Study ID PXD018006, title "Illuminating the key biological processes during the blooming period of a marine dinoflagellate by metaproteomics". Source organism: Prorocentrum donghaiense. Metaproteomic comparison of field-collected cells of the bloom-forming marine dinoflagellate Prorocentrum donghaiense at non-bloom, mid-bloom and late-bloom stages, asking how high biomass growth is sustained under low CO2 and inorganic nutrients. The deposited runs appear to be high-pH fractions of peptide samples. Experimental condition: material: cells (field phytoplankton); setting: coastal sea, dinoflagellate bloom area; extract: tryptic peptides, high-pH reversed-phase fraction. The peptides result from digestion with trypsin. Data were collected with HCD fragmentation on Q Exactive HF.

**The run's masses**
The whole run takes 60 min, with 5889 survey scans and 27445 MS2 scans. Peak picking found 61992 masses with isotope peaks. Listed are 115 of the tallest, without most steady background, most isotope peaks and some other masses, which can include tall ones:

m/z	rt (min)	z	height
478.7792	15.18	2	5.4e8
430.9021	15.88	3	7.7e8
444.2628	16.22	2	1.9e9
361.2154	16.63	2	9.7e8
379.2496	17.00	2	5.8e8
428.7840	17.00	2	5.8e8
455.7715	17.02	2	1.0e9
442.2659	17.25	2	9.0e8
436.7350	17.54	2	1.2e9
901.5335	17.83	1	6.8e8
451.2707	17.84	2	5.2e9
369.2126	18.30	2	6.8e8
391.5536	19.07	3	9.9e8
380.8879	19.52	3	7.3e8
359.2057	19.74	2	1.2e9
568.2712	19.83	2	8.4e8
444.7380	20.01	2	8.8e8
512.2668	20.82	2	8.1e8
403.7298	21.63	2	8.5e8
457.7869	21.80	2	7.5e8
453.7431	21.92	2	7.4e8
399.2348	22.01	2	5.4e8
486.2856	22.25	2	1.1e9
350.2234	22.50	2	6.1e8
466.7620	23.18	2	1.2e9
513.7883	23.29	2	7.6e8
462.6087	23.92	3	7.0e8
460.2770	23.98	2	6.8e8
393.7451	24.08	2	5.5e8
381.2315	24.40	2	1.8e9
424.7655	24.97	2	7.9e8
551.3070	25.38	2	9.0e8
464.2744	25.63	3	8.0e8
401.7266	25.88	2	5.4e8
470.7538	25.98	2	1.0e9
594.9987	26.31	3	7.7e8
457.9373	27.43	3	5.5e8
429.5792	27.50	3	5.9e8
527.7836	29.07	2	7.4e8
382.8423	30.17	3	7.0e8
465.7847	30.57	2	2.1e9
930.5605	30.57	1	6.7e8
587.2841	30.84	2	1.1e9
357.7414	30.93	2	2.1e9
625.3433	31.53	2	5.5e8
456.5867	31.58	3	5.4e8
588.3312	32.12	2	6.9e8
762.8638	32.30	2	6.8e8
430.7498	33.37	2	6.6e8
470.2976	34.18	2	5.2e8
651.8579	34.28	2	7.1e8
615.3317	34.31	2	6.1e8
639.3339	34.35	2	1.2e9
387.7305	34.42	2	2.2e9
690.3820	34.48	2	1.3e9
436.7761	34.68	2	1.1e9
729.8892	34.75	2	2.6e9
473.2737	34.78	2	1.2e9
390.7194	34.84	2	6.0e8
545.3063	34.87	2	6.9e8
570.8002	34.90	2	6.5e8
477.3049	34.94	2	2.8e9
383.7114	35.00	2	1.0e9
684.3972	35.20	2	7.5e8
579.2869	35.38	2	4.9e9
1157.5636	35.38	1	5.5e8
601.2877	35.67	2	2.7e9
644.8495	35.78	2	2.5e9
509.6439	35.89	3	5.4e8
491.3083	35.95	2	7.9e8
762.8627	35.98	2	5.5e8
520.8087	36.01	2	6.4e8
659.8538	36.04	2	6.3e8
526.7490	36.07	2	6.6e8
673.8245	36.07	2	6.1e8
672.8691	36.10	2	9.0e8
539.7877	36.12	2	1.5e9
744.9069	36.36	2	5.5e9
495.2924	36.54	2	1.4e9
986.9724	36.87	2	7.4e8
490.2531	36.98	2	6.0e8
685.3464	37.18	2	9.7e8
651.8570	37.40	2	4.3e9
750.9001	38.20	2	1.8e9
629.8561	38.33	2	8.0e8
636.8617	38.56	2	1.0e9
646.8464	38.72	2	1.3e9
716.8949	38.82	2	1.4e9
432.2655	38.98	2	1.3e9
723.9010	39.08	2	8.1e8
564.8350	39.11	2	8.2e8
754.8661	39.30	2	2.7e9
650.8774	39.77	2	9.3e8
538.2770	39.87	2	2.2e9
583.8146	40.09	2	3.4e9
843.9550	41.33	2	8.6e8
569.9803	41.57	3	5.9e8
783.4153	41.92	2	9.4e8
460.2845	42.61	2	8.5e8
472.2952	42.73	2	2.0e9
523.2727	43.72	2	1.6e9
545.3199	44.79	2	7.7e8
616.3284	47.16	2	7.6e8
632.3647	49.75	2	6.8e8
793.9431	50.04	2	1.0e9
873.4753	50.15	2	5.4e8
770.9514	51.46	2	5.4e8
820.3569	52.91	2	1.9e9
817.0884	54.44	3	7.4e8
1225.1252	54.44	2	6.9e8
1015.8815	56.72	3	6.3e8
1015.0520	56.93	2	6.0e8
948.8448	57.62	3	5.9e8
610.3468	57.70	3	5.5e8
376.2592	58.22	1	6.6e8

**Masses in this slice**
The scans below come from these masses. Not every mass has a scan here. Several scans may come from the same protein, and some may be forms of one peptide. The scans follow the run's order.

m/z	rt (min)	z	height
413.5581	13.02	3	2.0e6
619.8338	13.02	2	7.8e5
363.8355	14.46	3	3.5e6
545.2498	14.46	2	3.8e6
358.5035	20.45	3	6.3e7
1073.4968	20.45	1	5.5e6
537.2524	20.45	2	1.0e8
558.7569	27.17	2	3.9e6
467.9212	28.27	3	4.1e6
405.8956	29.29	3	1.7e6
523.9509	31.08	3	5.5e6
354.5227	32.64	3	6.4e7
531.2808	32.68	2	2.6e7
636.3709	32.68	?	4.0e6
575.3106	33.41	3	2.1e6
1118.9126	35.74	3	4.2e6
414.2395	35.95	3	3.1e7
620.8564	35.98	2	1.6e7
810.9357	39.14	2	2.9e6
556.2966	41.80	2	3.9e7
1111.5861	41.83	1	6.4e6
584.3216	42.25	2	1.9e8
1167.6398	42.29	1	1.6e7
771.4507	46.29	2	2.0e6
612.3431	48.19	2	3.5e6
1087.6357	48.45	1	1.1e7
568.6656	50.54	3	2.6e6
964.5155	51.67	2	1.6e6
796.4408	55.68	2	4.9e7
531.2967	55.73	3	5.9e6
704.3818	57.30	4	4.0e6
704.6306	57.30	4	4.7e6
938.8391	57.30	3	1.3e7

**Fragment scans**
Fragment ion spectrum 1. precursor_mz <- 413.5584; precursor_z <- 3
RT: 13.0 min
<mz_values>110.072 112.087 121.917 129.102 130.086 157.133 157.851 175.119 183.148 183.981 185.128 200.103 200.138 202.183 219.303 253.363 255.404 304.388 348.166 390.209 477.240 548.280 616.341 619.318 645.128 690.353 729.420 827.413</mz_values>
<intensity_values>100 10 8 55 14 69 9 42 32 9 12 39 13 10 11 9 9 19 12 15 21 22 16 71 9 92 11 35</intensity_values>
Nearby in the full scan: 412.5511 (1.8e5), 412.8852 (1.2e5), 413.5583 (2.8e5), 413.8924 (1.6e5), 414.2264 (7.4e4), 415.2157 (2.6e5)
Sequences that fit:
1. LAQVHAAASSGAR - 99%
Source protein: Uncharacterized protein (PCOR1329_LOCUS21072, A0ABN9RIN4, Prorocentrum cordatum)
Identified fragments: 110.072 = imm H, 690.353 = y8, 619.318 = y7, 157.133 = a2, 175.119 = y1, 200.103 = internal AQ, 827.413 = y9, 548.280 = y6, 477.240 = y5, 390.209 = y4, 185.128 = b2, 112.087 = imm R-NH3

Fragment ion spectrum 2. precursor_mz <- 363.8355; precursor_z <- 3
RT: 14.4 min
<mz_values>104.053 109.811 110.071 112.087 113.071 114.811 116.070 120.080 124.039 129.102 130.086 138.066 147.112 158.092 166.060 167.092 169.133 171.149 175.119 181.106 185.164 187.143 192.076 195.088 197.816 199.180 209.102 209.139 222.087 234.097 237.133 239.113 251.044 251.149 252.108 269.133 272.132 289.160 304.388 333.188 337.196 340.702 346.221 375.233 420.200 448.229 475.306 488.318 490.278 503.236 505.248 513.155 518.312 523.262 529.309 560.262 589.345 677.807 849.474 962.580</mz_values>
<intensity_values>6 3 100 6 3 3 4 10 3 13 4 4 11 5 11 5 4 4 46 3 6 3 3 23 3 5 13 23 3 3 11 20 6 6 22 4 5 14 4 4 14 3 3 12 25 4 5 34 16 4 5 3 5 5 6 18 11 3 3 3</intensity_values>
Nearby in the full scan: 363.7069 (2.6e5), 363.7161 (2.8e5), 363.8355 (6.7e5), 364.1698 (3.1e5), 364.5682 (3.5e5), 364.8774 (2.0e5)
Sequences that fit:
1. HGGITGM(ox)MNR - 98%
Source protein: Acetohydroxy-acid reductoisomerase (PCOR1329_LOCUS66283, A0ABN9WGG9, Prorocentrum cordatum)
Identified fragments: 110.071 = imm H, 175.119 = y1, 420.200 = y3, 195.088 = b2, 252.108 = b3, 560.262 = y5-CH4SO, 289.160 = y2, 104.053 = imm M, 112.087 = imm R-NH3, 272.132 = y2-NH3, 158.092 = y1-NH3, 523.262 = b6, 505.248 = b6-H2O, 167.092 = a2, 448.229 = b5-H2O, 503.236 = y4-CH4SO, 234.097 = b3-H2O

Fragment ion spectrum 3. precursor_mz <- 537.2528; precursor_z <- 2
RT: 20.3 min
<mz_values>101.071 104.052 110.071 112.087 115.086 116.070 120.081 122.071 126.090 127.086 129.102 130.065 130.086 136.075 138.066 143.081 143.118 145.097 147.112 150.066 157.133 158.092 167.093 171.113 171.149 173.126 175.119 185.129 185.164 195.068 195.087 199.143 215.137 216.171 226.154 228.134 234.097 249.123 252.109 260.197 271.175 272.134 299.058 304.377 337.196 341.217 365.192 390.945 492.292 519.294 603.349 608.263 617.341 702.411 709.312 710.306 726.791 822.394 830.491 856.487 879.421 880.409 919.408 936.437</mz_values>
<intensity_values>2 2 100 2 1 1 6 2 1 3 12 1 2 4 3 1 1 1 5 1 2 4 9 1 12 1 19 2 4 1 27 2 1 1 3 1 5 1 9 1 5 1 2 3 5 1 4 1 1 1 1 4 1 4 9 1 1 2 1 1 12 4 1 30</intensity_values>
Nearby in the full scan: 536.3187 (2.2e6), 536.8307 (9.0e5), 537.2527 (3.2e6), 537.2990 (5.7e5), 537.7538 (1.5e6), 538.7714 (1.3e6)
Against scan 2, this peptide measures about 15.99 Da lighter. Recurring here: that scan's b2, b3 and y1.
Sequences that fit:
1. HGGITGMMNR - 99%
Source protein: Acetohydroxy-acid reductoisomerase (PCOR1329_LOCUS66283, A0ABN9WGG9, Prorocentrum cordatum)
Identified fragments: 110.071 = imm H, 936.437 = y9, 195.087 = b2, 175.119 = y1, 879.421 = y8, 252.109 = b3, 709.312 = y6, 167.093 = a2, 234.097 = b3-H2O, 337.196 = a4, 158.092 = y1-NH3, 365.192 = b4, 608.263 = y5, 822.394 = y7, 104.052 = imm M, 112.087 = imm R-NH3, 228.134 = internal GGI, 272.134 = y2-NH3, 143.118 = internal GI-CO, 919.408 = y9-NH3, 215.137 = internal IT, 171.113 = internal GI

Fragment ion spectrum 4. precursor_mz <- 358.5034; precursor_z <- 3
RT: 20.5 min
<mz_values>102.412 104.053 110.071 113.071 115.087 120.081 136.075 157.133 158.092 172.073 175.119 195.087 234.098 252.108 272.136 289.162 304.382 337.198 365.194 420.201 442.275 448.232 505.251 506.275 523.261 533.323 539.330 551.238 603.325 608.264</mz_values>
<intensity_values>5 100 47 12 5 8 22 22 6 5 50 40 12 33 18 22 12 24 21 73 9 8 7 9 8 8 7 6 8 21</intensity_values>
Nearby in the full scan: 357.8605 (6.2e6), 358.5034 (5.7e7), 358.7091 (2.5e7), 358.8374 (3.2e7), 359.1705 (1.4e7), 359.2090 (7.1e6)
Same neutral mass as scan 3, in a different charge state and at about the same time. The peaks in common include scan 3's b2, b3, b4, y1 and y5.
Sequences that fit:
1. HGGITGMMNR - 99%
Source protein: Acetohydroxy-acid reductoisomerase (PCOR1329_LOCUS66283, A0ABN9WGG9, Prorocentrum cordatum)
Identified fragments: 104.053 = imm M, 420.201 = y3, 175.119 = y1, 110.071 = imm H, 195.087 = b2, 252.108 = b3, 337.198 = a4, 289.162 = y2, 608.264 = y5, 365.194 = b4, 272.136 = y2-NH3, 234.098 = b3-H2O, 523.261 = b6, 448.232 = b5-H2O, 505.251 = b6-H2O, 551.238 = y4, 158.092 = y1-NH3

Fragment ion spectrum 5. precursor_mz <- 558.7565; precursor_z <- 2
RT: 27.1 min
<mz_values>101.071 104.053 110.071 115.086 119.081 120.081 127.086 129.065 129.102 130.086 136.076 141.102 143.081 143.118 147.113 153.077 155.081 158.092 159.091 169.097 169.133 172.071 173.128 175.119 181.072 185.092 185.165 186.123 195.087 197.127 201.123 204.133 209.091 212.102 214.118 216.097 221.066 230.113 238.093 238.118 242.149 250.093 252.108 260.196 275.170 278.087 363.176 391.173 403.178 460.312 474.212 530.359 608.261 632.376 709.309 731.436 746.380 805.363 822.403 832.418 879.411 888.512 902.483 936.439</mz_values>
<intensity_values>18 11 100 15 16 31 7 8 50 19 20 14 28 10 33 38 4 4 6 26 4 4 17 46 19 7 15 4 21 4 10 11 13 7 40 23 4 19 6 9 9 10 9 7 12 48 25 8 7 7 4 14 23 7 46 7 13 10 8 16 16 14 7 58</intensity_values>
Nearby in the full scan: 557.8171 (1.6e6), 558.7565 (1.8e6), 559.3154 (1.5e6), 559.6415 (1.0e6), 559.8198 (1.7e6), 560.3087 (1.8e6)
Compared with scan 3, the neutral mass is about 43.01 Da heavier. Shared peaks include scan 3's y1, y5, y6, y7, y8 and y9. Shifted by that mass: scan 3's b2 to 238.093.
Sequences that fit:
1. (carb)-HGGITGMMNR - 90%
Source protein: Acetohydroxy-acid reductoisomerase (PCOR1329_LOCUS66283, A0ABN9WGG9, Prorocentrum cordatum)
Identified fragments: 110.071 = imm H, 936.439 = y9, 709.309 = y6, 175.119 = y1, 153.077 = a1, 608.261 = y5, 181.072 = b1, 879.411 = y8, 104.053 = imm M, 805.363 = y7-NH3, 822.403 = y7, 403.178 = y3-NH3, 238.093 = b2, 158.092 = y1-NH3

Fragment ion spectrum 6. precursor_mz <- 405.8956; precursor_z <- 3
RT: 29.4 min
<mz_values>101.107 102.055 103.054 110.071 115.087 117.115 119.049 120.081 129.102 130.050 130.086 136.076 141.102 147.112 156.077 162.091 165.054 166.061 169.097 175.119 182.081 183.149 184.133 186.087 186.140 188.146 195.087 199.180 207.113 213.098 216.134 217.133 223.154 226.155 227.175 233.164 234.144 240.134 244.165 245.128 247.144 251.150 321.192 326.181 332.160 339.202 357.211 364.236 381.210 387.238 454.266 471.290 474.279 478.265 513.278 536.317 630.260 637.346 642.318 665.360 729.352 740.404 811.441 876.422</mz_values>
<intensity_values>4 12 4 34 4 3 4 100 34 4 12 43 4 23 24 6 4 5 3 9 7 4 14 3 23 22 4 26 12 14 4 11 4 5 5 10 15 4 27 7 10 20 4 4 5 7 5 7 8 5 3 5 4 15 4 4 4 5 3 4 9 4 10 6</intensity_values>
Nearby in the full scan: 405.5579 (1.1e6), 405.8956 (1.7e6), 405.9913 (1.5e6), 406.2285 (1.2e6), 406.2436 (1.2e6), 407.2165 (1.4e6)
Sequences that fit:
1. IHITAEAPFSK selected as M+2 - 90%
Source protein: Large ribosomal subunit protein eL22 (PCOR1329_LOCUS64142, A0ABN9W594, Prorocentrum cordatum)
Identified fragments: 120.081 = imm F, 129.102 = y1-H2O, 110.071 = imm H, 147.112 = y1, 251.150 = b2, 234.144 = y2, 478.265 = y4, 130.086 = y1-NH3, 102.055 = imm E, 381.210 = y3, 364.236 = b3, 332.160 = internal PFS, 223.154 = a2, 665.360 = b6, 536.317 = b5, 216.134 = y2-H2O, 101.107 = imm K

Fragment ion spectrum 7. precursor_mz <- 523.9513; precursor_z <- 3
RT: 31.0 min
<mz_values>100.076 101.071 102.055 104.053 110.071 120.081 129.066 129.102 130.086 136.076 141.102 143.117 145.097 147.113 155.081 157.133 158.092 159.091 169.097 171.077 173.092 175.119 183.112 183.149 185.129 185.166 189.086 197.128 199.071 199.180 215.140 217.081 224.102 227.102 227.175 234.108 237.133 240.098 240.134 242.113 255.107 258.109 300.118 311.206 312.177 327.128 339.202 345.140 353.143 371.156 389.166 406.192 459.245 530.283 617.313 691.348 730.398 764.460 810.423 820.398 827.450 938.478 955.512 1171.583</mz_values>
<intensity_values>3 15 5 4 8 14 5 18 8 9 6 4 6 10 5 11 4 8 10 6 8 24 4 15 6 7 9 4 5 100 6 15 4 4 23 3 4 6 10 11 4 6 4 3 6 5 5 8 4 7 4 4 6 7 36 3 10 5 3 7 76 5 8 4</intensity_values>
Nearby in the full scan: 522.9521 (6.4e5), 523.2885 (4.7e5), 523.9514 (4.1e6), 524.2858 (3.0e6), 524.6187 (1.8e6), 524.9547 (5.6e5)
Sequences that fit:
1. LIATSEQPISAFHR - 99%
Source protein: serine--tRNA ligase (PCOR1329_LOCUS30358, A0ABN9SKM7, Prorocentrum cordatum)
Identified fragments: 199.180 = a2, 827.450 = y7, 617.313 = y5, 175.119 = y1, 227.175 = b2, 217.081 = internal SE, 101.071 = imm Q, 120.081 = imm F, 157.133 = internal IA-CO, 730.398 = y6, 189.086 = internal TS, 345.140 = internal SEQ, 110.071 = imm H, 173.092 = internal AT, 955.512 = y8, 530.283 = y4, 258.109 = internal EQ, 145.097 = internal AT-CO, 459.245 = y3, 171.077 = internal TS-H2O, 240.098 = internal EQ-H2O, 185.129 = internal IA, 312.177 = y2, 155.081 = internal AT-H2O, 339.202 = internal QPI, 102.055 = imm E, 199.071 = internal SE-H2O, 938.478 = y8-NH3, 327.128 = internal SEQ-H2O, 158.092 = y1-NH3, 389.166 = internal ATSE, 1171.583 = y10, 810.423 = y7-NH3

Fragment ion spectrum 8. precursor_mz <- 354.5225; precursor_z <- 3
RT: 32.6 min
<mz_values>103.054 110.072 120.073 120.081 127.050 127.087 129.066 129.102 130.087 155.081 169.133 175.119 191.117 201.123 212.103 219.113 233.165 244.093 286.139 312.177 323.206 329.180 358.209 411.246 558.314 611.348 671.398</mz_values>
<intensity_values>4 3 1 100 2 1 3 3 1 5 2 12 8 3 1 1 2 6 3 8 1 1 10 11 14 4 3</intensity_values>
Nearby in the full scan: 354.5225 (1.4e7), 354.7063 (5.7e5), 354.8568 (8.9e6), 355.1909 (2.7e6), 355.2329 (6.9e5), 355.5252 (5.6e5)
Sequences that fit:
1. FAGDLFVHR - 99%
Source protein: SH3 domain-containing protein (PCOR1329_LOCUS83638, A0ABN9Y8Y5, Prorocentrum cordatum)
Identified fragments: 120.081 = imm F, 558.314 = y4, 175.119 = y1, 411.246 = y3, 312.177 = y2, 191.117 = a2, 244.093 = internal AGD, 671.398 = y5, 129.066 = internal AG, 110.072 = imm H, 286.139 = internal GDL, 219.113 = b2

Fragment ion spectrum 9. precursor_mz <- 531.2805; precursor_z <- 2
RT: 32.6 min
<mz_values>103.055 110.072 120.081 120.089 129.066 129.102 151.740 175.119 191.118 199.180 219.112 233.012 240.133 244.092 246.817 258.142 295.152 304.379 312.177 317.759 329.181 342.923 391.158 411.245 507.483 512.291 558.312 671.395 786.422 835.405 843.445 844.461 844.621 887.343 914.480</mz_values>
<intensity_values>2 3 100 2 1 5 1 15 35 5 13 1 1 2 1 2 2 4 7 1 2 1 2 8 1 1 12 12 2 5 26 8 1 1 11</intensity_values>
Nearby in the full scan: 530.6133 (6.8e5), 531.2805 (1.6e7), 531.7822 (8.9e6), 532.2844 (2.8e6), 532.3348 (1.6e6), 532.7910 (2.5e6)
Same neutral mass as scan 8, in a different charge state and at about the same time. The peaks in common include that scan's b2, y1, y2, y3, y4 and y5.
Sequences that fit:
1. FAGDLFVHR - 99%
Source protein: SH3 domain-containing protein (PCOR1329_LOCUS83638, A0ABN9Y8Y5, Prorocentrum cordatum)
Identified fragments: 120.081 = imm F, 191.118 = a2, 843.445 = y7, 175.119 = y1, 219.112 = b2, 558.312 = y4, 671.395 = y5, 914.480 = y8, 411.245 = y3, 312.177 = y2, 110.072 = imm H, 244.092 = internal AGD, 786.422 = y6, 295.152 = y2-NH3, 391.158 = b4, 129.066 = internal AG

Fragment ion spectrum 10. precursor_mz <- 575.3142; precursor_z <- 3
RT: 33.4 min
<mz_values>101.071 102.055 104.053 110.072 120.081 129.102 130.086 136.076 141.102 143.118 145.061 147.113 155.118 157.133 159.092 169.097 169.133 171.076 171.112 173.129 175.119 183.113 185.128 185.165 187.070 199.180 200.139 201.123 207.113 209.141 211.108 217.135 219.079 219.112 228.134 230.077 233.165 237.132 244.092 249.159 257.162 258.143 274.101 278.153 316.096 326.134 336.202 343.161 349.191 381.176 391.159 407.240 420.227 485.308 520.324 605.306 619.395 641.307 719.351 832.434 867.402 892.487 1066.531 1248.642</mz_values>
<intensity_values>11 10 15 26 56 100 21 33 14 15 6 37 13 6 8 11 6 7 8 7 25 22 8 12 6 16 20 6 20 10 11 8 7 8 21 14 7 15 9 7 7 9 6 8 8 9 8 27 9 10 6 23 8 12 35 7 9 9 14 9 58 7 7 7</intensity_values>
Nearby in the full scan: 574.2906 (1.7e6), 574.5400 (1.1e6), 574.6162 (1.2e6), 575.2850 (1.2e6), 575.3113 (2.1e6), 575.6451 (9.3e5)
Sequences that fit:
1. HVVAIVSGELNNAAAMK - 90%
Source protein: serine--tRNA ligase (PCOR1329_LOCUS30358, A0ABN9SKM7, Prorocentrum cordatum)
Identified fragments: 129.102 = y1-H2O, 147.113 = y1, 520.324 = b5, 110.072 = imm H, 407.240 = b4, 130.086 = y1-NH3, 104.053 = imm M, 237.132 = b2, 719.351 = y7, 102.055 = imm E, 209.141 = a2, 349.191 = y3, 619.395 = b6, 832.434 = y8, 278.153 = y2, 336.202 = b3, 420.227 = y4, 605.306 = y6, 892.487 = b9, 274.101 = internal SGE

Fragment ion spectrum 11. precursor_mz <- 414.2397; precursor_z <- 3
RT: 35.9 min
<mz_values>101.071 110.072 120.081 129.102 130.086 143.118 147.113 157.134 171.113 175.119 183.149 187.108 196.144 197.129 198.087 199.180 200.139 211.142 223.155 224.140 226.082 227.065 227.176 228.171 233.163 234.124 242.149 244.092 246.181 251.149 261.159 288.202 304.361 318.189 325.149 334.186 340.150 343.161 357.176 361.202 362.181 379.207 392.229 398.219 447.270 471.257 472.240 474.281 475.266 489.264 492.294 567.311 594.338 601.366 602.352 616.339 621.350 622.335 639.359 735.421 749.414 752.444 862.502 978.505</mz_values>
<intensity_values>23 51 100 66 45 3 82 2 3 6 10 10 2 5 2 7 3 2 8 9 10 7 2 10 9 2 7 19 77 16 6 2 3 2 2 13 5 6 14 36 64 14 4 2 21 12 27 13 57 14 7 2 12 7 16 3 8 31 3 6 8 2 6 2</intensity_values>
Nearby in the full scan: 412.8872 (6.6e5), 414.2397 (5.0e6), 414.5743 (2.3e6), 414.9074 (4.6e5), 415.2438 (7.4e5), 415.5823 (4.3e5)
Sequences that fit:
1. QLHLFLQDVK - 99%
Source protein: Eukaryotic translation initiation factor 3 subunit L (PCOR1329_LOCUS17706, A0ABN9R8X0, Prorocentrum cordatum)
Identified fragments: 120.081 = imm F, 147.113 = y1, 246.181 = y2, 129.102 = y1-H2O, 362.181 = b3-NH3, 475.266 = b4-NH3, 110.072 = imm H, 130.086 = y1-NH3, 622.335 = b5-NH3, 472.240 = y4-NH3, 101.071 = a1, 244.092 = internal QD, 251.149 = internal LH, 602.352 = y5, 489.264 = y4, 357.176 = internal LQD, 379.207 = b3, 474.281 = b4-H2O, 471.257 = y4-H2O, 228.171 = y2-H2O, 224.140 = b2-H2O, 233.163 = internal LF-CO, 749.414 = y6, 621.350 = b5-H2O, 223.155 = internal LH-CO, 242.149 = b2, 492.294 = b4, 343.161 = internal QDV, 735.421 = b6-NH3, 261.159 = internal LF, 862.502 = y7, 639.359 = b5, 398.219 = internal HLF, 752.444 = b6, 978.505 = b8-NH3

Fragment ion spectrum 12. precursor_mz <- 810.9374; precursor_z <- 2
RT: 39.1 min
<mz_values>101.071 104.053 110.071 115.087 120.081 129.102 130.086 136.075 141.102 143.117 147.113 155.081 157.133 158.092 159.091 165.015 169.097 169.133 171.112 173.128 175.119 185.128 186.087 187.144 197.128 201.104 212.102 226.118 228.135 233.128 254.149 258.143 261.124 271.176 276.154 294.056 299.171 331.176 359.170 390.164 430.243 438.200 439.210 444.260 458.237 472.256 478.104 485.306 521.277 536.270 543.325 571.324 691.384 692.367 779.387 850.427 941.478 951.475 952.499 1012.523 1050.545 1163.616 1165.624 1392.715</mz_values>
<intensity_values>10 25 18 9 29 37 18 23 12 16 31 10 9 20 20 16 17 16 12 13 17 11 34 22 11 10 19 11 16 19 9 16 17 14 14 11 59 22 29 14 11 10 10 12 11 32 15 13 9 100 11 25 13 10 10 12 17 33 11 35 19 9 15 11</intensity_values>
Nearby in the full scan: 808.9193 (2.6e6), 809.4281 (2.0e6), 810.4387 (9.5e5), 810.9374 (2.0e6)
Sequences that fit: unknown

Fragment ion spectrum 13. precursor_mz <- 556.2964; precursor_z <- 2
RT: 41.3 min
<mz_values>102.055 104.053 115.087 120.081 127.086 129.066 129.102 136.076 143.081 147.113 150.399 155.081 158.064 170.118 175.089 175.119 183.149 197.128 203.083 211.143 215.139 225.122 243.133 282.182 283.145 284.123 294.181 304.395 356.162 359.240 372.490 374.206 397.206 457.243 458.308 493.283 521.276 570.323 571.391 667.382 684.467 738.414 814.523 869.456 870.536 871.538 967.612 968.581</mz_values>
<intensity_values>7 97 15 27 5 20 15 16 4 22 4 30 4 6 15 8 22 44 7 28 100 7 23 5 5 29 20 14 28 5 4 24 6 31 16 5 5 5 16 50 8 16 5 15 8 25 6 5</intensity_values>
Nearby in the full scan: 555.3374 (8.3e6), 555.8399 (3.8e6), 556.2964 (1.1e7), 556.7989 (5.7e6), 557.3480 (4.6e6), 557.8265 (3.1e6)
Sequences that fit:
1. EIMAPLYFK - 99%
Source protein: Acetohydroxy-acid reductoisomerase (PCOR1329_LOCUS66283, A0ABN9WGG9, Prorocentrum cordatum)
Identified fragments: 215.139 = a2, 104.053 = imm M, 667.382 = y5, 457.243 = y3, 356.162 = b3-H2O, 211.143 = internal PL, 120.081 = imm F, 374.206 = internal PLY, 243.133 = b2, 147.113 = y1, 183.149 = internal PL-CO, 294.181 = y2, 738.414 = y6, 136.076 = imm Y, 175.089 = internal MA-CO, 869.456 = y7, 129.102 = y1-H2O, 102.055 = a1, 203.083 = internal MA, 225.122 = b2-H2O, 282.182 = internal APL, 521.276 = internal PLYF, 570.323 = y4

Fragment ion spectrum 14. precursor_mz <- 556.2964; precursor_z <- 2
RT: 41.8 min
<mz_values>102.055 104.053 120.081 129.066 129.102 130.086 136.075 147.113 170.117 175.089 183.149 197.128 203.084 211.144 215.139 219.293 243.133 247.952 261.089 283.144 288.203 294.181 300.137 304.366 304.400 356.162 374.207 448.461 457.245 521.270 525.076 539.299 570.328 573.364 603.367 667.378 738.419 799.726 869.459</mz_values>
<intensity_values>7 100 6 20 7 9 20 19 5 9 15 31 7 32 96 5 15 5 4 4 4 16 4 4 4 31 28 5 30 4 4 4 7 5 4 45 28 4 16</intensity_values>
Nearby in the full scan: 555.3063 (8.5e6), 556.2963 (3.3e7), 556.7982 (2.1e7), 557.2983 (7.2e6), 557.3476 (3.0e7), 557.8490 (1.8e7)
Same precursor as scan 13. Shared peaks include that scan's b2, y1, y2, y3, y4, y5, y6 and y7.
Sequences that fit:
1. EIMAPLYFK - 99%
Source protein: Acetohydroxy-acid reductoisomerase (PCOR1329_LOCUS66283, A0ABN9WGG9, Prorocentrum cordatum)
Identified fragments: 104.053 = imm M, 215.139 = a2, 667.378 = y5, 211.144 = internal PL, 356.162 = b3-H2O, 457.245 = y3, 374.207 = internal PLY, 738.419 = y6, 136.075 = imm Y, 147.113 = y1, 869.459 = y7, 294.181 = y2, 243.133 = b2, 183.149 = internal PL-CO, 175.089 = internal MA-CO, 130.086 = y1-NH3, 570.328 = y4, 129.102 = y1-H2O, 102.055 = a1, 203.084 = internal MA, 120.081 = imm F, 300.137 = internal MAP

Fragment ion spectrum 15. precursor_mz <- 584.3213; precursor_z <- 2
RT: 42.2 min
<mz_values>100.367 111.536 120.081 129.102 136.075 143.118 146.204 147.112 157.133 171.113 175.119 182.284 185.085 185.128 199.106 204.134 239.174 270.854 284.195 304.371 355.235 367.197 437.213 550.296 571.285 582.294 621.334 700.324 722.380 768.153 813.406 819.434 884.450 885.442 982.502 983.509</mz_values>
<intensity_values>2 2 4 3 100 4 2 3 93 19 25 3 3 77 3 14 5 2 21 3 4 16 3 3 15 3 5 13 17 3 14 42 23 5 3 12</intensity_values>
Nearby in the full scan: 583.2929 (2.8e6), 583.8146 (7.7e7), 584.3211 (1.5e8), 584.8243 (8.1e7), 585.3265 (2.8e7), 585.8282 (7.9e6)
Sequences that fit:
1. ALVALEGFYGK - 99%
Source protein: beta-glucosidase (PCOR1329_LOCUS61355, A0ABN9VUV2, Prorocentrum cordatum)
Identified fragments: 136.075 = imm Y, 157.133 = a2, 185.128 = b2, 884.450 = y8, 284.195 = b3, 171.113 = internal VA, 367.197 = y3, 571.285 = y5, 204.134 = y2, 813.406 = y7, 700.324 = y6, 983.509 = y9, 143.118 = internal VA-CO, 355.235 = b4, 120.081 = imm F, 129.102 = y1-H2O, 147.112 = y1
Probable second peptide in the scan: IAYPTALFDR (2+, m/z 583.81): 175.119 = y1, 437.213 = y3, 550.296 = y4, 621.334 = y5, 722.380 = y6, 819.434 = y7, 982.502 = y8

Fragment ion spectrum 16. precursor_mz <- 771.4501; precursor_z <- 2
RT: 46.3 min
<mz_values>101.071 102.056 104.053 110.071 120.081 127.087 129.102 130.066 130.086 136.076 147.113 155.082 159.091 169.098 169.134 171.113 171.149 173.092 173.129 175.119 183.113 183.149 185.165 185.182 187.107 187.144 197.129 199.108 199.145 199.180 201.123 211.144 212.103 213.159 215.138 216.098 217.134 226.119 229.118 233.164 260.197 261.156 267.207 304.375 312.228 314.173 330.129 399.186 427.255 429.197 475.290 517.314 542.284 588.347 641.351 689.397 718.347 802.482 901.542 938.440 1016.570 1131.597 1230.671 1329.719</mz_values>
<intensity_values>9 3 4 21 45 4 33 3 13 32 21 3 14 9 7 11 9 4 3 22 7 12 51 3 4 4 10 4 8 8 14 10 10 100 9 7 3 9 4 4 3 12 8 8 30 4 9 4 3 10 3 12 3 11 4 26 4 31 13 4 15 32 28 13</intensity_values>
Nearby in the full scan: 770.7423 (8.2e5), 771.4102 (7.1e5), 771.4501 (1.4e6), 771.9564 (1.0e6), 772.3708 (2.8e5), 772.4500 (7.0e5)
Sequences that fit:
1. VLVVDDVITAGTAIR - 99%
Source protein: orotate phosphoribosyltransferase (PCOR1329_LOCUS62248, A0ABN9VXX6, Prorocentrum cordatum)
Identified fragments: 213.159 = b2, 185.165 = a2, 1131.597 = y11, 802.482 = y8, 312.228 = b3, 1230.671 = y12, 689.397 = y7, 175.119 = y1, 1016.570 = y10, 901.542 = y9, 1329.719 = y13, 517.314 = y5, 588.347 = y6, 429.197 = internal VVDD, 197.129 = internal IT-H2O, 171.149 = internal VV-CO, 330.129 = internal VDD, 215.138 = internal IT, 199.145 = internal VV, 314.173 = internal VVD, 187.144 = internal IT-CO, 641.351 = b6, 173.092 = internal TA, 155.082 = internal TA-H2O, 427.255 = internal LVVD

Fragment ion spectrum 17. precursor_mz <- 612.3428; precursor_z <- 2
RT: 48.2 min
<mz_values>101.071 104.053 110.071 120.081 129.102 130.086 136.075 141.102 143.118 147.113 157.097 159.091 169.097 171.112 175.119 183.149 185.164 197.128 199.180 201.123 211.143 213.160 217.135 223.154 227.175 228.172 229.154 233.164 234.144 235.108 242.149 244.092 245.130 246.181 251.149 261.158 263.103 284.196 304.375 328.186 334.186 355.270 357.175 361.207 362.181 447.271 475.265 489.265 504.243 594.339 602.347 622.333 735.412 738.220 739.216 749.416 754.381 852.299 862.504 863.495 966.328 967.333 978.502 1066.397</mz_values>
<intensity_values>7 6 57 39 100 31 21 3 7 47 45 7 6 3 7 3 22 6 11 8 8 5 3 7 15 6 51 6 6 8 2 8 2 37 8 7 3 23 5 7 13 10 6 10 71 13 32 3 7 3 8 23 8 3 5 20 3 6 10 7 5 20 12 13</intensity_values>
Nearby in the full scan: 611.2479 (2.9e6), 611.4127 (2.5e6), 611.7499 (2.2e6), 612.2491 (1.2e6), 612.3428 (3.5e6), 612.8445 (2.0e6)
Against scan 11, this peptide measures about 17.03 Da lighter. The peaks in common include that scan's y1, y2, y4, y5, y6 and y7. Shifted by that mass: scan 11's b3 to 362.181, b4 to 475.265, b5 to 622.333, b6 to 735.412.
Sequences that fit:
1. (pyro)-QLHLFLQDVK - 99%
Source protein: Eukaryotic translation initiation factor 3 subunit L (PCOR1329_LOCUS17706, A0ABN9R8X0, Prorocentrum cordatum)
Identified fragments: 129.102 = y1-H2O, 362.181 = b3, 110.071 = imm H, 229.154 = y2-NH3, 147.113 = y1, 120.081 = imm F, 246.181 = y2, 475.265 = b4, 130.086 = y1-NH3, 622.333 = b5, 749.416 = y6, 334.186 = a3, 447.271 = a4, 978.502 = b8, 361.207 = y3, 862.504 = y7, 251.149 = internal LH, 244.092 = internal QD, 735.412 = b6, 602.347 = y5, 101.071 = imm Q, 223.154 = internal LH-CO, 261.158 = internal LF, 504.243 = internal FLQD, 228.172 = y2-H2O, 233.164 = internal LF-CO, 357.175 = internal LQD, 197.128 = a2, 489.265 = y4, 594.339 = a5, 242.149 = internal LQ

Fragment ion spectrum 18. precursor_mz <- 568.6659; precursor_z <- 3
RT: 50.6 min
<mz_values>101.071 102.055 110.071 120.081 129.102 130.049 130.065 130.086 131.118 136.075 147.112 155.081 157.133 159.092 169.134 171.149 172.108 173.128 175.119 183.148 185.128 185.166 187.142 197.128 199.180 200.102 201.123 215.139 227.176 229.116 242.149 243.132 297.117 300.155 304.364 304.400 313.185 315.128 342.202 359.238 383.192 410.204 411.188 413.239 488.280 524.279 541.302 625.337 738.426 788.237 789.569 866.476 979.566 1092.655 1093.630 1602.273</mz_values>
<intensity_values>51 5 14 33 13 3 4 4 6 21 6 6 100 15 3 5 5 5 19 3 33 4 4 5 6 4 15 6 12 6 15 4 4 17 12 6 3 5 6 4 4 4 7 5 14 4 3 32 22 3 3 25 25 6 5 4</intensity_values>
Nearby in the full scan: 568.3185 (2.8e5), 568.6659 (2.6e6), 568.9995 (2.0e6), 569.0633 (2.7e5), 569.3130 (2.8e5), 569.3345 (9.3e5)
Sequences that fit:
1. ALQADLLLQLHELAR - 99%
Source protein: GPI ethanolamine phosphate transferase 1 (PCOR1329_LOCUS26768, A0ABN9S5R2, Prorocentrum cordatum)
Identified fragments: 157.133 = a2, 101.071 = imm Q, 185.128 = b2, 625.337 = y5, 979.566 = y8, 866.476 = y7, 738.426 = y6, 175.119 = y1, 300.155 = internal ADL, 242.149 = internal LQ, 201.123 = internal DL-CO, 110.071 = imm H, 488.280 = y4, 227.176 = internal LL, 199.180 = internal LL-CO, 342.202 = internal DLL, 229.116 = internal DL, 215.139 = internal EL-CO, 1092.655 = y9, 413.239 = internal ADLL, 102.055 = imm E, 315.128 = internal QAD, 172.108 = internal QA-CO, 359.238 = y3, 200.102 = internal QA, 243.132 = internal EL, 313.185 = b3

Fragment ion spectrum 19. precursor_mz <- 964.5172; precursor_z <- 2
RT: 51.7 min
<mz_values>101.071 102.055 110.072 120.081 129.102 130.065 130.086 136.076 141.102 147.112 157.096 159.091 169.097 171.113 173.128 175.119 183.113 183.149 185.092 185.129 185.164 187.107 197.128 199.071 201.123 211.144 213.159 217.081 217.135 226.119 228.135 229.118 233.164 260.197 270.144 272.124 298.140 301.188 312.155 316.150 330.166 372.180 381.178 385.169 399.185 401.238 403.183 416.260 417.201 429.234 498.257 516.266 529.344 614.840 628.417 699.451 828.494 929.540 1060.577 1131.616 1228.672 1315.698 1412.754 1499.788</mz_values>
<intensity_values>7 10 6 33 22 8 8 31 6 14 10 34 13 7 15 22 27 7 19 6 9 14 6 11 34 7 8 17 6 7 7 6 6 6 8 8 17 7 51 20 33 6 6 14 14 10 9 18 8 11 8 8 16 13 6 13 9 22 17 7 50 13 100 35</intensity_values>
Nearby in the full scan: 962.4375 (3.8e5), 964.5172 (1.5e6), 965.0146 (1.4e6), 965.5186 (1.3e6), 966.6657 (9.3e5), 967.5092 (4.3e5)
Sequences that fit:
1. LSEVSPSPAMTEAVLGALR - 90%
Source protein: Uncharacterized protein (PCOR1329_LOCUS47416, A0ABN9UCZ4, Prorocentrum cordatum)
Identified fragments: 1412.754 = y14, 312.155 = b3-H2O, 1228.672 = y12, 1499.788 = y15, 201.123 = b2, 330.166 = b3, 183.113 = b2-H2O, 929.540 = y9, 175.119 = y1, 316.150 = internal SEV, 185.092 = internal SP, 416.260 = y4, 217.081 = internal SE, 1060.577 = y10, 298.140 = internal SEV-H2O, 529.344 = y5, 173.128 = a2, 187.107 = internal VS, 1315.698 = y13, 614.840 = y12(2+), 169.097 = internal PA, 699.451 = y7, 429.234 = b4, 199.071 = internal SE-H2O, 157.096 = internal SP-CO, 401.238 = a4, 102.055 = imm E, 403.183 = internal SEVS, 185.164 = internal VL-CO, 828.494 = y8, 516.266 = b5, 272.124 = internal SPS, 213.159 = internal VL, 498.257 = b5-H2O, 1131.616 = y11, 171.113 = internal AV, 229.118 = internal EV, 185.129 = internal AL, 628.417 = y6, 141.102 = internal PA-CO

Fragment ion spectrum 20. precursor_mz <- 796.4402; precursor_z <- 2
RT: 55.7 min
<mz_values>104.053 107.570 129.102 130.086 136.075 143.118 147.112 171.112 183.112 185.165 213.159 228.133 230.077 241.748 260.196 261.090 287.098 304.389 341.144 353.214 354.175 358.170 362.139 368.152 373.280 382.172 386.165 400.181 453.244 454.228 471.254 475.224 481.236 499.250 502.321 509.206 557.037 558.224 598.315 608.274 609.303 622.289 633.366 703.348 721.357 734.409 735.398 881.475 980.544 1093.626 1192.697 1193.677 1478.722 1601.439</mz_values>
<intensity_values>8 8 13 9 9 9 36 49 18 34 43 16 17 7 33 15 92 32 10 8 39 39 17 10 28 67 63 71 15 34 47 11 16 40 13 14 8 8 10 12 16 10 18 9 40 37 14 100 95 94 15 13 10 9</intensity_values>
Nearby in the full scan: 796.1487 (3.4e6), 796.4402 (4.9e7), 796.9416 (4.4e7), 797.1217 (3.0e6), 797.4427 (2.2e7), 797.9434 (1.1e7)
Sequences that fit:
1. IGGGDVLVFTMEIIK - 99%
Source protein: peptidylprolyl isomerase (PCOR1329_LOCUS50585, A0ABN9US35, Prorocentrum cordatum)
Identified fragments: 881.475 = y7, 980.544 = y8, 1093.626 = y9, 287.098 = internal GGGD, 400.181 = b5, 382.172 = b5-H2O, 171.112 = b2, 471.254 = a6, 213.159 = internal VL, 499.250 = b6, 734.409 = y6, 147.112 = y1, 185.165 = internal VL-CO, 260.196 = y2, 373.280 = y3, 633.366 = y5, 230.077 = internal GGD, 362.139 = internal TME, 228.133 = b3, 481.236 = b6-H2O, 1192.697 = y10, 261.090 = internal ME, 509.206 = internal FTME, 502.321 = y4, 129.102 = y1-H2O, 130.086 = y1-NH3, 143.118 = a2, 104.053 = imm M

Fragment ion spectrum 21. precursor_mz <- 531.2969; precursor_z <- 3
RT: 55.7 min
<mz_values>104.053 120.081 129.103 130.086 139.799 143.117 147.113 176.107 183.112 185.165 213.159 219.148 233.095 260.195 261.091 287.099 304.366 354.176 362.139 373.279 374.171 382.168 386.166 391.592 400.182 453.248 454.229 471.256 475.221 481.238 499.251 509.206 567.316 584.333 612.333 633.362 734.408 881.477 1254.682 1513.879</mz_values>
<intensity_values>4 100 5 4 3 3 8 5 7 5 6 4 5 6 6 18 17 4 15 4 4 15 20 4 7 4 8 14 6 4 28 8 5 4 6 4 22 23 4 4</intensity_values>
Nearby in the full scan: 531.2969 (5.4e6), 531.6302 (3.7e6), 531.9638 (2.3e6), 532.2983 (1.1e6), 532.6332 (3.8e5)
Same neutral mass as scan 20, at another charge and at about the same time. The peaks in common include scan 20's b5, b6, y1, y2, y3, y5, y6 and y7.
Sequences that fit:
1. IGGGDVLVFTMEIIK - 99%
Source protein: peptidylprolyl isomerase (PCOR1329_LOCUS50585, A0ABN9US35, Prorocentrum cordatum)
Identified fragments: 120.081 = imm F, 499.251 = b6, 881.477 = y7, 734.408 = y6, 287.099 = internal GGGD, 362.139 = internal TME, 382.168 = b5-H2O, 471.256 = a6, 147.113 = y1, 509.206 = internal FTME, 400.182 = b5, 261.091 = internal ME, 213.159 = internal VL, 612.333 = b7, 260.195 = y2, 475.221 = internal TMEI, 233.095 = internal TM, 185.165 = internal VL-CO, 129.103 = y1-H2O, 373.279 = y3, 130.086 = y1-NH3, 374.171 = internal MEI, 481.238 = b6-H2O, 633.362 = y5, 104.053 = imm M, 143.117 = a2

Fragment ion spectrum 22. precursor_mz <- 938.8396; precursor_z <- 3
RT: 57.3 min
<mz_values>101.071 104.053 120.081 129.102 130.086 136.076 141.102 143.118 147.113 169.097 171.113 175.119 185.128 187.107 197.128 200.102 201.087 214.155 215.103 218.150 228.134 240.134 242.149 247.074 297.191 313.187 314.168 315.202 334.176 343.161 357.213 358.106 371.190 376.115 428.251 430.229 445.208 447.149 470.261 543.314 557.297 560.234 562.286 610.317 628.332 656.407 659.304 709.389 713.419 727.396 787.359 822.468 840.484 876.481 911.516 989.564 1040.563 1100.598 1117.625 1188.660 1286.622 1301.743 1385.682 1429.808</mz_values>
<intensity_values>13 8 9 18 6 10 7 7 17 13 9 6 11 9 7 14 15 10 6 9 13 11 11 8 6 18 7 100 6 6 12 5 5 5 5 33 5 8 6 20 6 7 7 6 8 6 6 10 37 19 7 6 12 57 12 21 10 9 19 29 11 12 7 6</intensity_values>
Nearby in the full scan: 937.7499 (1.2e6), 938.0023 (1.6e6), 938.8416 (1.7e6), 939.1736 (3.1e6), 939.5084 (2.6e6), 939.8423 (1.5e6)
Sequences that fit:
1. EKGLEAVLAEMDVQLAQIYGLLDPAK - 99%
Source protein: Triosephosphate isomerase (PCOR1329_LOCUS74434, A0ABN9XC90, Prorocentrum cordatum)
Identified fragments: 315.202 = y3, 876.481 = y8, 713.419 = y7, 430.229 = y4, 1188.660 = y11, 989.564 = y9, 543.314 = y5, 1117.625 = y10, 727.396 = b7, 313.187 = internal QLA, 129.102 = y1-H2O, 147.113 = y1, 201.087 = internal EA, 200.102 = internal AQ, 169.097 = internal PA, 101.071 = imm Q, 228.134 = internal VQ, 1301.743 = y12, 357.213 = y7(2+), 840.484 = b8, 911.516 = b9, 1286.622 = b12, 185.128 = internal LA, 242.149 = internal QL, 240.134 = b2-H2O, 1040.563 = b10, 709.389 = b7-H2O, 136.076 = imm Y, 214.155 = internal QL-CO, 1100.598 = y10-NH3, 187.107 = internal DV-CO, 171.113 = internal GL, 218.150 = y2, 628.332 = b6, 247.074 = internal MD, 104.053 = imm M, 141.102 = internal PA-CO, 314.168 = internal LEA, 143.118 = internal GL-CO, 1385.682 = b13, 215.103 = internal DV, 334.176 = internal IYG, 610.317 = b6-H2O, 130.086 = y1-NH3, 1429.808 = y13, 343.161 = internal DVQ, 297.191 = y3-H2O, 557.297 = b5, 428.251 = b4, 358.106 = internal EMD-H2O, 376.115 = internal EMD, 445.208 = internal LAEM, 371.190 = internal GLEA

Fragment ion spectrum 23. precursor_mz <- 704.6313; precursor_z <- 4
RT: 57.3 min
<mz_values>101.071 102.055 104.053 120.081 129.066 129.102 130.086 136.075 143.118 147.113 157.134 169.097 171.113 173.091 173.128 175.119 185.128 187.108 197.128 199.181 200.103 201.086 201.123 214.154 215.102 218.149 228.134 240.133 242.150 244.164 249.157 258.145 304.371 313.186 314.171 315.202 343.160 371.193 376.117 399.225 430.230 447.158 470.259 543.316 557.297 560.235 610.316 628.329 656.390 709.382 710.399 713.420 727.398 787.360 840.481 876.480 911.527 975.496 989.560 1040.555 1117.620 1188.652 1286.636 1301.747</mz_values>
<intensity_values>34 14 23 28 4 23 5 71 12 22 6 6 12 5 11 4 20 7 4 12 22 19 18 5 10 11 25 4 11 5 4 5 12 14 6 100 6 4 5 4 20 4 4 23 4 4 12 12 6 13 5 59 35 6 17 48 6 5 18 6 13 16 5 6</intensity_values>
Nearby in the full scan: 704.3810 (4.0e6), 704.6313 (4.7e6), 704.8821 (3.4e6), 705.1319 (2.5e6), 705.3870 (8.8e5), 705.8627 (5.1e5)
Sequences that fit:
1. EKGLEAVLAEMDVQLAQIYGLLDPAK selected as M+1 - 99%
Source protein: Triosephosphate isomerase (PCOR1329_LOCUS74434, A0ABN9XC90, Prorocentrum cordatum)
Identified fragments: 315.202 = y3, 136.075 = imm Y, 713.420 = y7, 876.480 = y8, 727.398 = b7, 101.071 = imm Q, 228.134 = internal VQ, 104.053 = imm M, 543.316 = y5, 129.102 = y1-H2O, 147.113 = y1, 200.103 = internal AQ, 185.128 = internal LA, 430.230 = y4, 201.086 = internal EA, 989.560 = y9, 201.123 = y2-NH3, 840.481 = b8, 1188.652 = y11, 313.186 = internal QLA, 102.055 = a1, 709.382 = b7-H2O, 1117.620 = y10, 610.316 = b6-H2O, 171.113 = internal GL, 628.329 = b6, 143.118 = internal GL-CO, 242.150 = internal QL, 218.149 = y2, 215.102 = internal DV, 187.108 = internal DV-CO, 169.097 = internal PA, 656.390 = y6, 1301.747 = y12, 343.160 = internal DVQ, 1040.555 = b10, 911.527 = b9, 314.171 = internal LEA, 157.134 = internal LA-CO, 173.091 = internal EA-CO, 1286.636 = b12, 214.154 = internal QL-CO, 130.086 = y1-NH3, 258.145 = b2, 376.117 = internal EMD, 447.158 = internal AEMD, 240.133 = b2-H2O, 557.297 = b5, 399.225 = internal GLLD, 371.193 = internal GLEA

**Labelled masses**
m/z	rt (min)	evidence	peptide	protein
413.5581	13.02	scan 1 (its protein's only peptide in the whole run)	LAQVHAAASSGAR	Uncharacterized protein (A0ABN9RIN4) (rests on one peptide)
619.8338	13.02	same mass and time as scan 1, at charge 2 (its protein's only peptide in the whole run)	LAQVHAAASSGAR	Uncharacterized protein (A0ABN9RIN4) (rests on one peptide)
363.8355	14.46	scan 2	HGGITGM(ox)MNR	Acetohydroxy-acid reductoisomerase (A0ABN9WGG9)
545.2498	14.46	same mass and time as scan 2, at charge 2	HGGITGM(ox)MNR	Acetohydroxy-acid reductoisomerase (A0ABN9WGG9)
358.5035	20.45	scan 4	HGGITGMMNR	Acetohydroxy-acid reductoisomerase (A0ABN9WGG9)
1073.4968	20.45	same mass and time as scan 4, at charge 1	HGGITGMMNR	Acetohydroxy-acid reductoisomerase (A0ABN9WGG9)
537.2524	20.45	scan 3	HGGITGMMNR	Acetohydroxy-acid reductoisomerase (A0ABN9WGG9)
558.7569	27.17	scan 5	(carb)-HGGITGMMNR	Acetohydroxy-acid reductoisomerase (A0ABN9WGG9)
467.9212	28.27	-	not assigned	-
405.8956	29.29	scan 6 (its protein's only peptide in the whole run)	IHITAEAPFSK selected as M+2	Large ribosomal subunit protein eL22 (A0ABN9W594) (rests on one peptide)
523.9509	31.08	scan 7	LIATSEQPISAFHR	serine--tRNA ligase (A0ABN9SKM7)
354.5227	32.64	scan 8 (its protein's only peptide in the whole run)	FAGDLFVHR	SH3 domain-containing protein (A0ABN9Y8Y5) (rests on one peptide)
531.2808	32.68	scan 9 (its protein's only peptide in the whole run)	FAGDLFVHR	SH3 domain-containing protein (A0ABN9Y8Y5) (rests on one peptide)
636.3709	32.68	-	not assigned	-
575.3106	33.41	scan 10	HVVAIVSGELNNAAAMK	serine--tRNA ligase (A0ABN9SKM7)
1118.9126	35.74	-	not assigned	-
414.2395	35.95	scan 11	QLHLFLQDVK	Eukaryotic translation initiation factor 3 subunit L (A0ABN9R8X0)
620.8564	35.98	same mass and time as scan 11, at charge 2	QLHLFLQDVK	Eukaryotic translation initiation factor 3 subunit L (A0ABN9R8X0)
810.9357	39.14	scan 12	not assigned	-
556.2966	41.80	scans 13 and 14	EIMAPLYFK	Acetohydroxy-acid reductoisomerase (A0ABN9WGG9)
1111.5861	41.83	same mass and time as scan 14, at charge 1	EIMAPLYFK	Acetohydroxy-acid reductoisomerase (A0ABN9WGG9)
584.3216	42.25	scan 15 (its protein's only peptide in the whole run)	ALVALEGFYGK	beta-glucosidase (A0ABN9VUV2) (rests on one peptide)
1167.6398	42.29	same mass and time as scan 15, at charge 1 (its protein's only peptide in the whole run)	ALVALEGFYGK	beta-glucosidase (A0ABN9VUV2) (rests on one peptide)
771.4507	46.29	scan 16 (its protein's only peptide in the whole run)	VLVVDDVITAGTAIR	orotate phosphoribosyltransferase (A0ABN9VXX6) (rests on one peptide)
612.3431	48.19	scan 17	(pyro)-QLHLFLQDVK	Eukaryotic translation initiation factor 3 subunit L (A0ABN9R8X0)
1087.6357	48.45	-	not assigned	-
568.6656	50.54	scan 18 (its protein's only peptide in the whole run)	ALQADLLLQLHELAR	GPI ethanolamine phosphate transferase 1 (A0ABN9S5R2) (rests on one peptide)
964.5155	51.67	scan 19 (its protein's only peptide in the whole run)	LSEVSPSPAMTEAVLGALR	Uncharacterized protein (A0ABN9UCZ4) (rests on one peptide)
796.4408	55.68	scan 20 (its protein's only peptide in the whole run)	IGGGDVLVFTMEIIK	peptidylprolyl isomerase (A0ABN9US35) (rests on one peptide)
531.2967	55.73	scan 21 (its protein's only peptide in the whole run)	IGGGDVLVFTMEIIK	peptidylprolyl isomerase (A0ABN9US35) (rests on one peptide)
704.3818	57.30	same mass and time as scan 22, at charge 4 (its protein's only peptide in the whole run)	EKGLEAVLAEMDVQLAQIYGLLDPAK	Triosephosphate isomerase (A0ABN9XC90) (rests on one peptide)
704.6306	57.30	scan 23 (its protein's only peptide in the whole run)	EKGLEAVLAEMDVQLAQIYGLLDPAK selected as M+1	Triosephosphate isomerase (A0ABN9XC90) (rests on one peptide)
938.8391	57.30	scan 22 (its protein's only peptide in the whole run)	EKGLEAVLAEMDVQLAQIYGLLDPAK	Triosephosphate isomerase (A0ABN9XC90) (rests on one peptide)

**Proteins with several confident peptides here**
- Scans 2, 3, 4, 5, 13 and 14: 2 peptides of Acetohydroxy-acid reductoisomerase (PCOR1329_LOCUS66283, A0ABN9WGG9, Prorocentrum cordatum). These scans cover residues 117-126 and 144-152 of its 344 residues.
- Scans 7 and 10: 2 peptides of serine--tRNA ligase (PCOR1329_LOCUS30358, A0ABN9SKM7, Prorocentrum cordatum). These scans cover residues 244-257 and 334-350 of its 455 residues.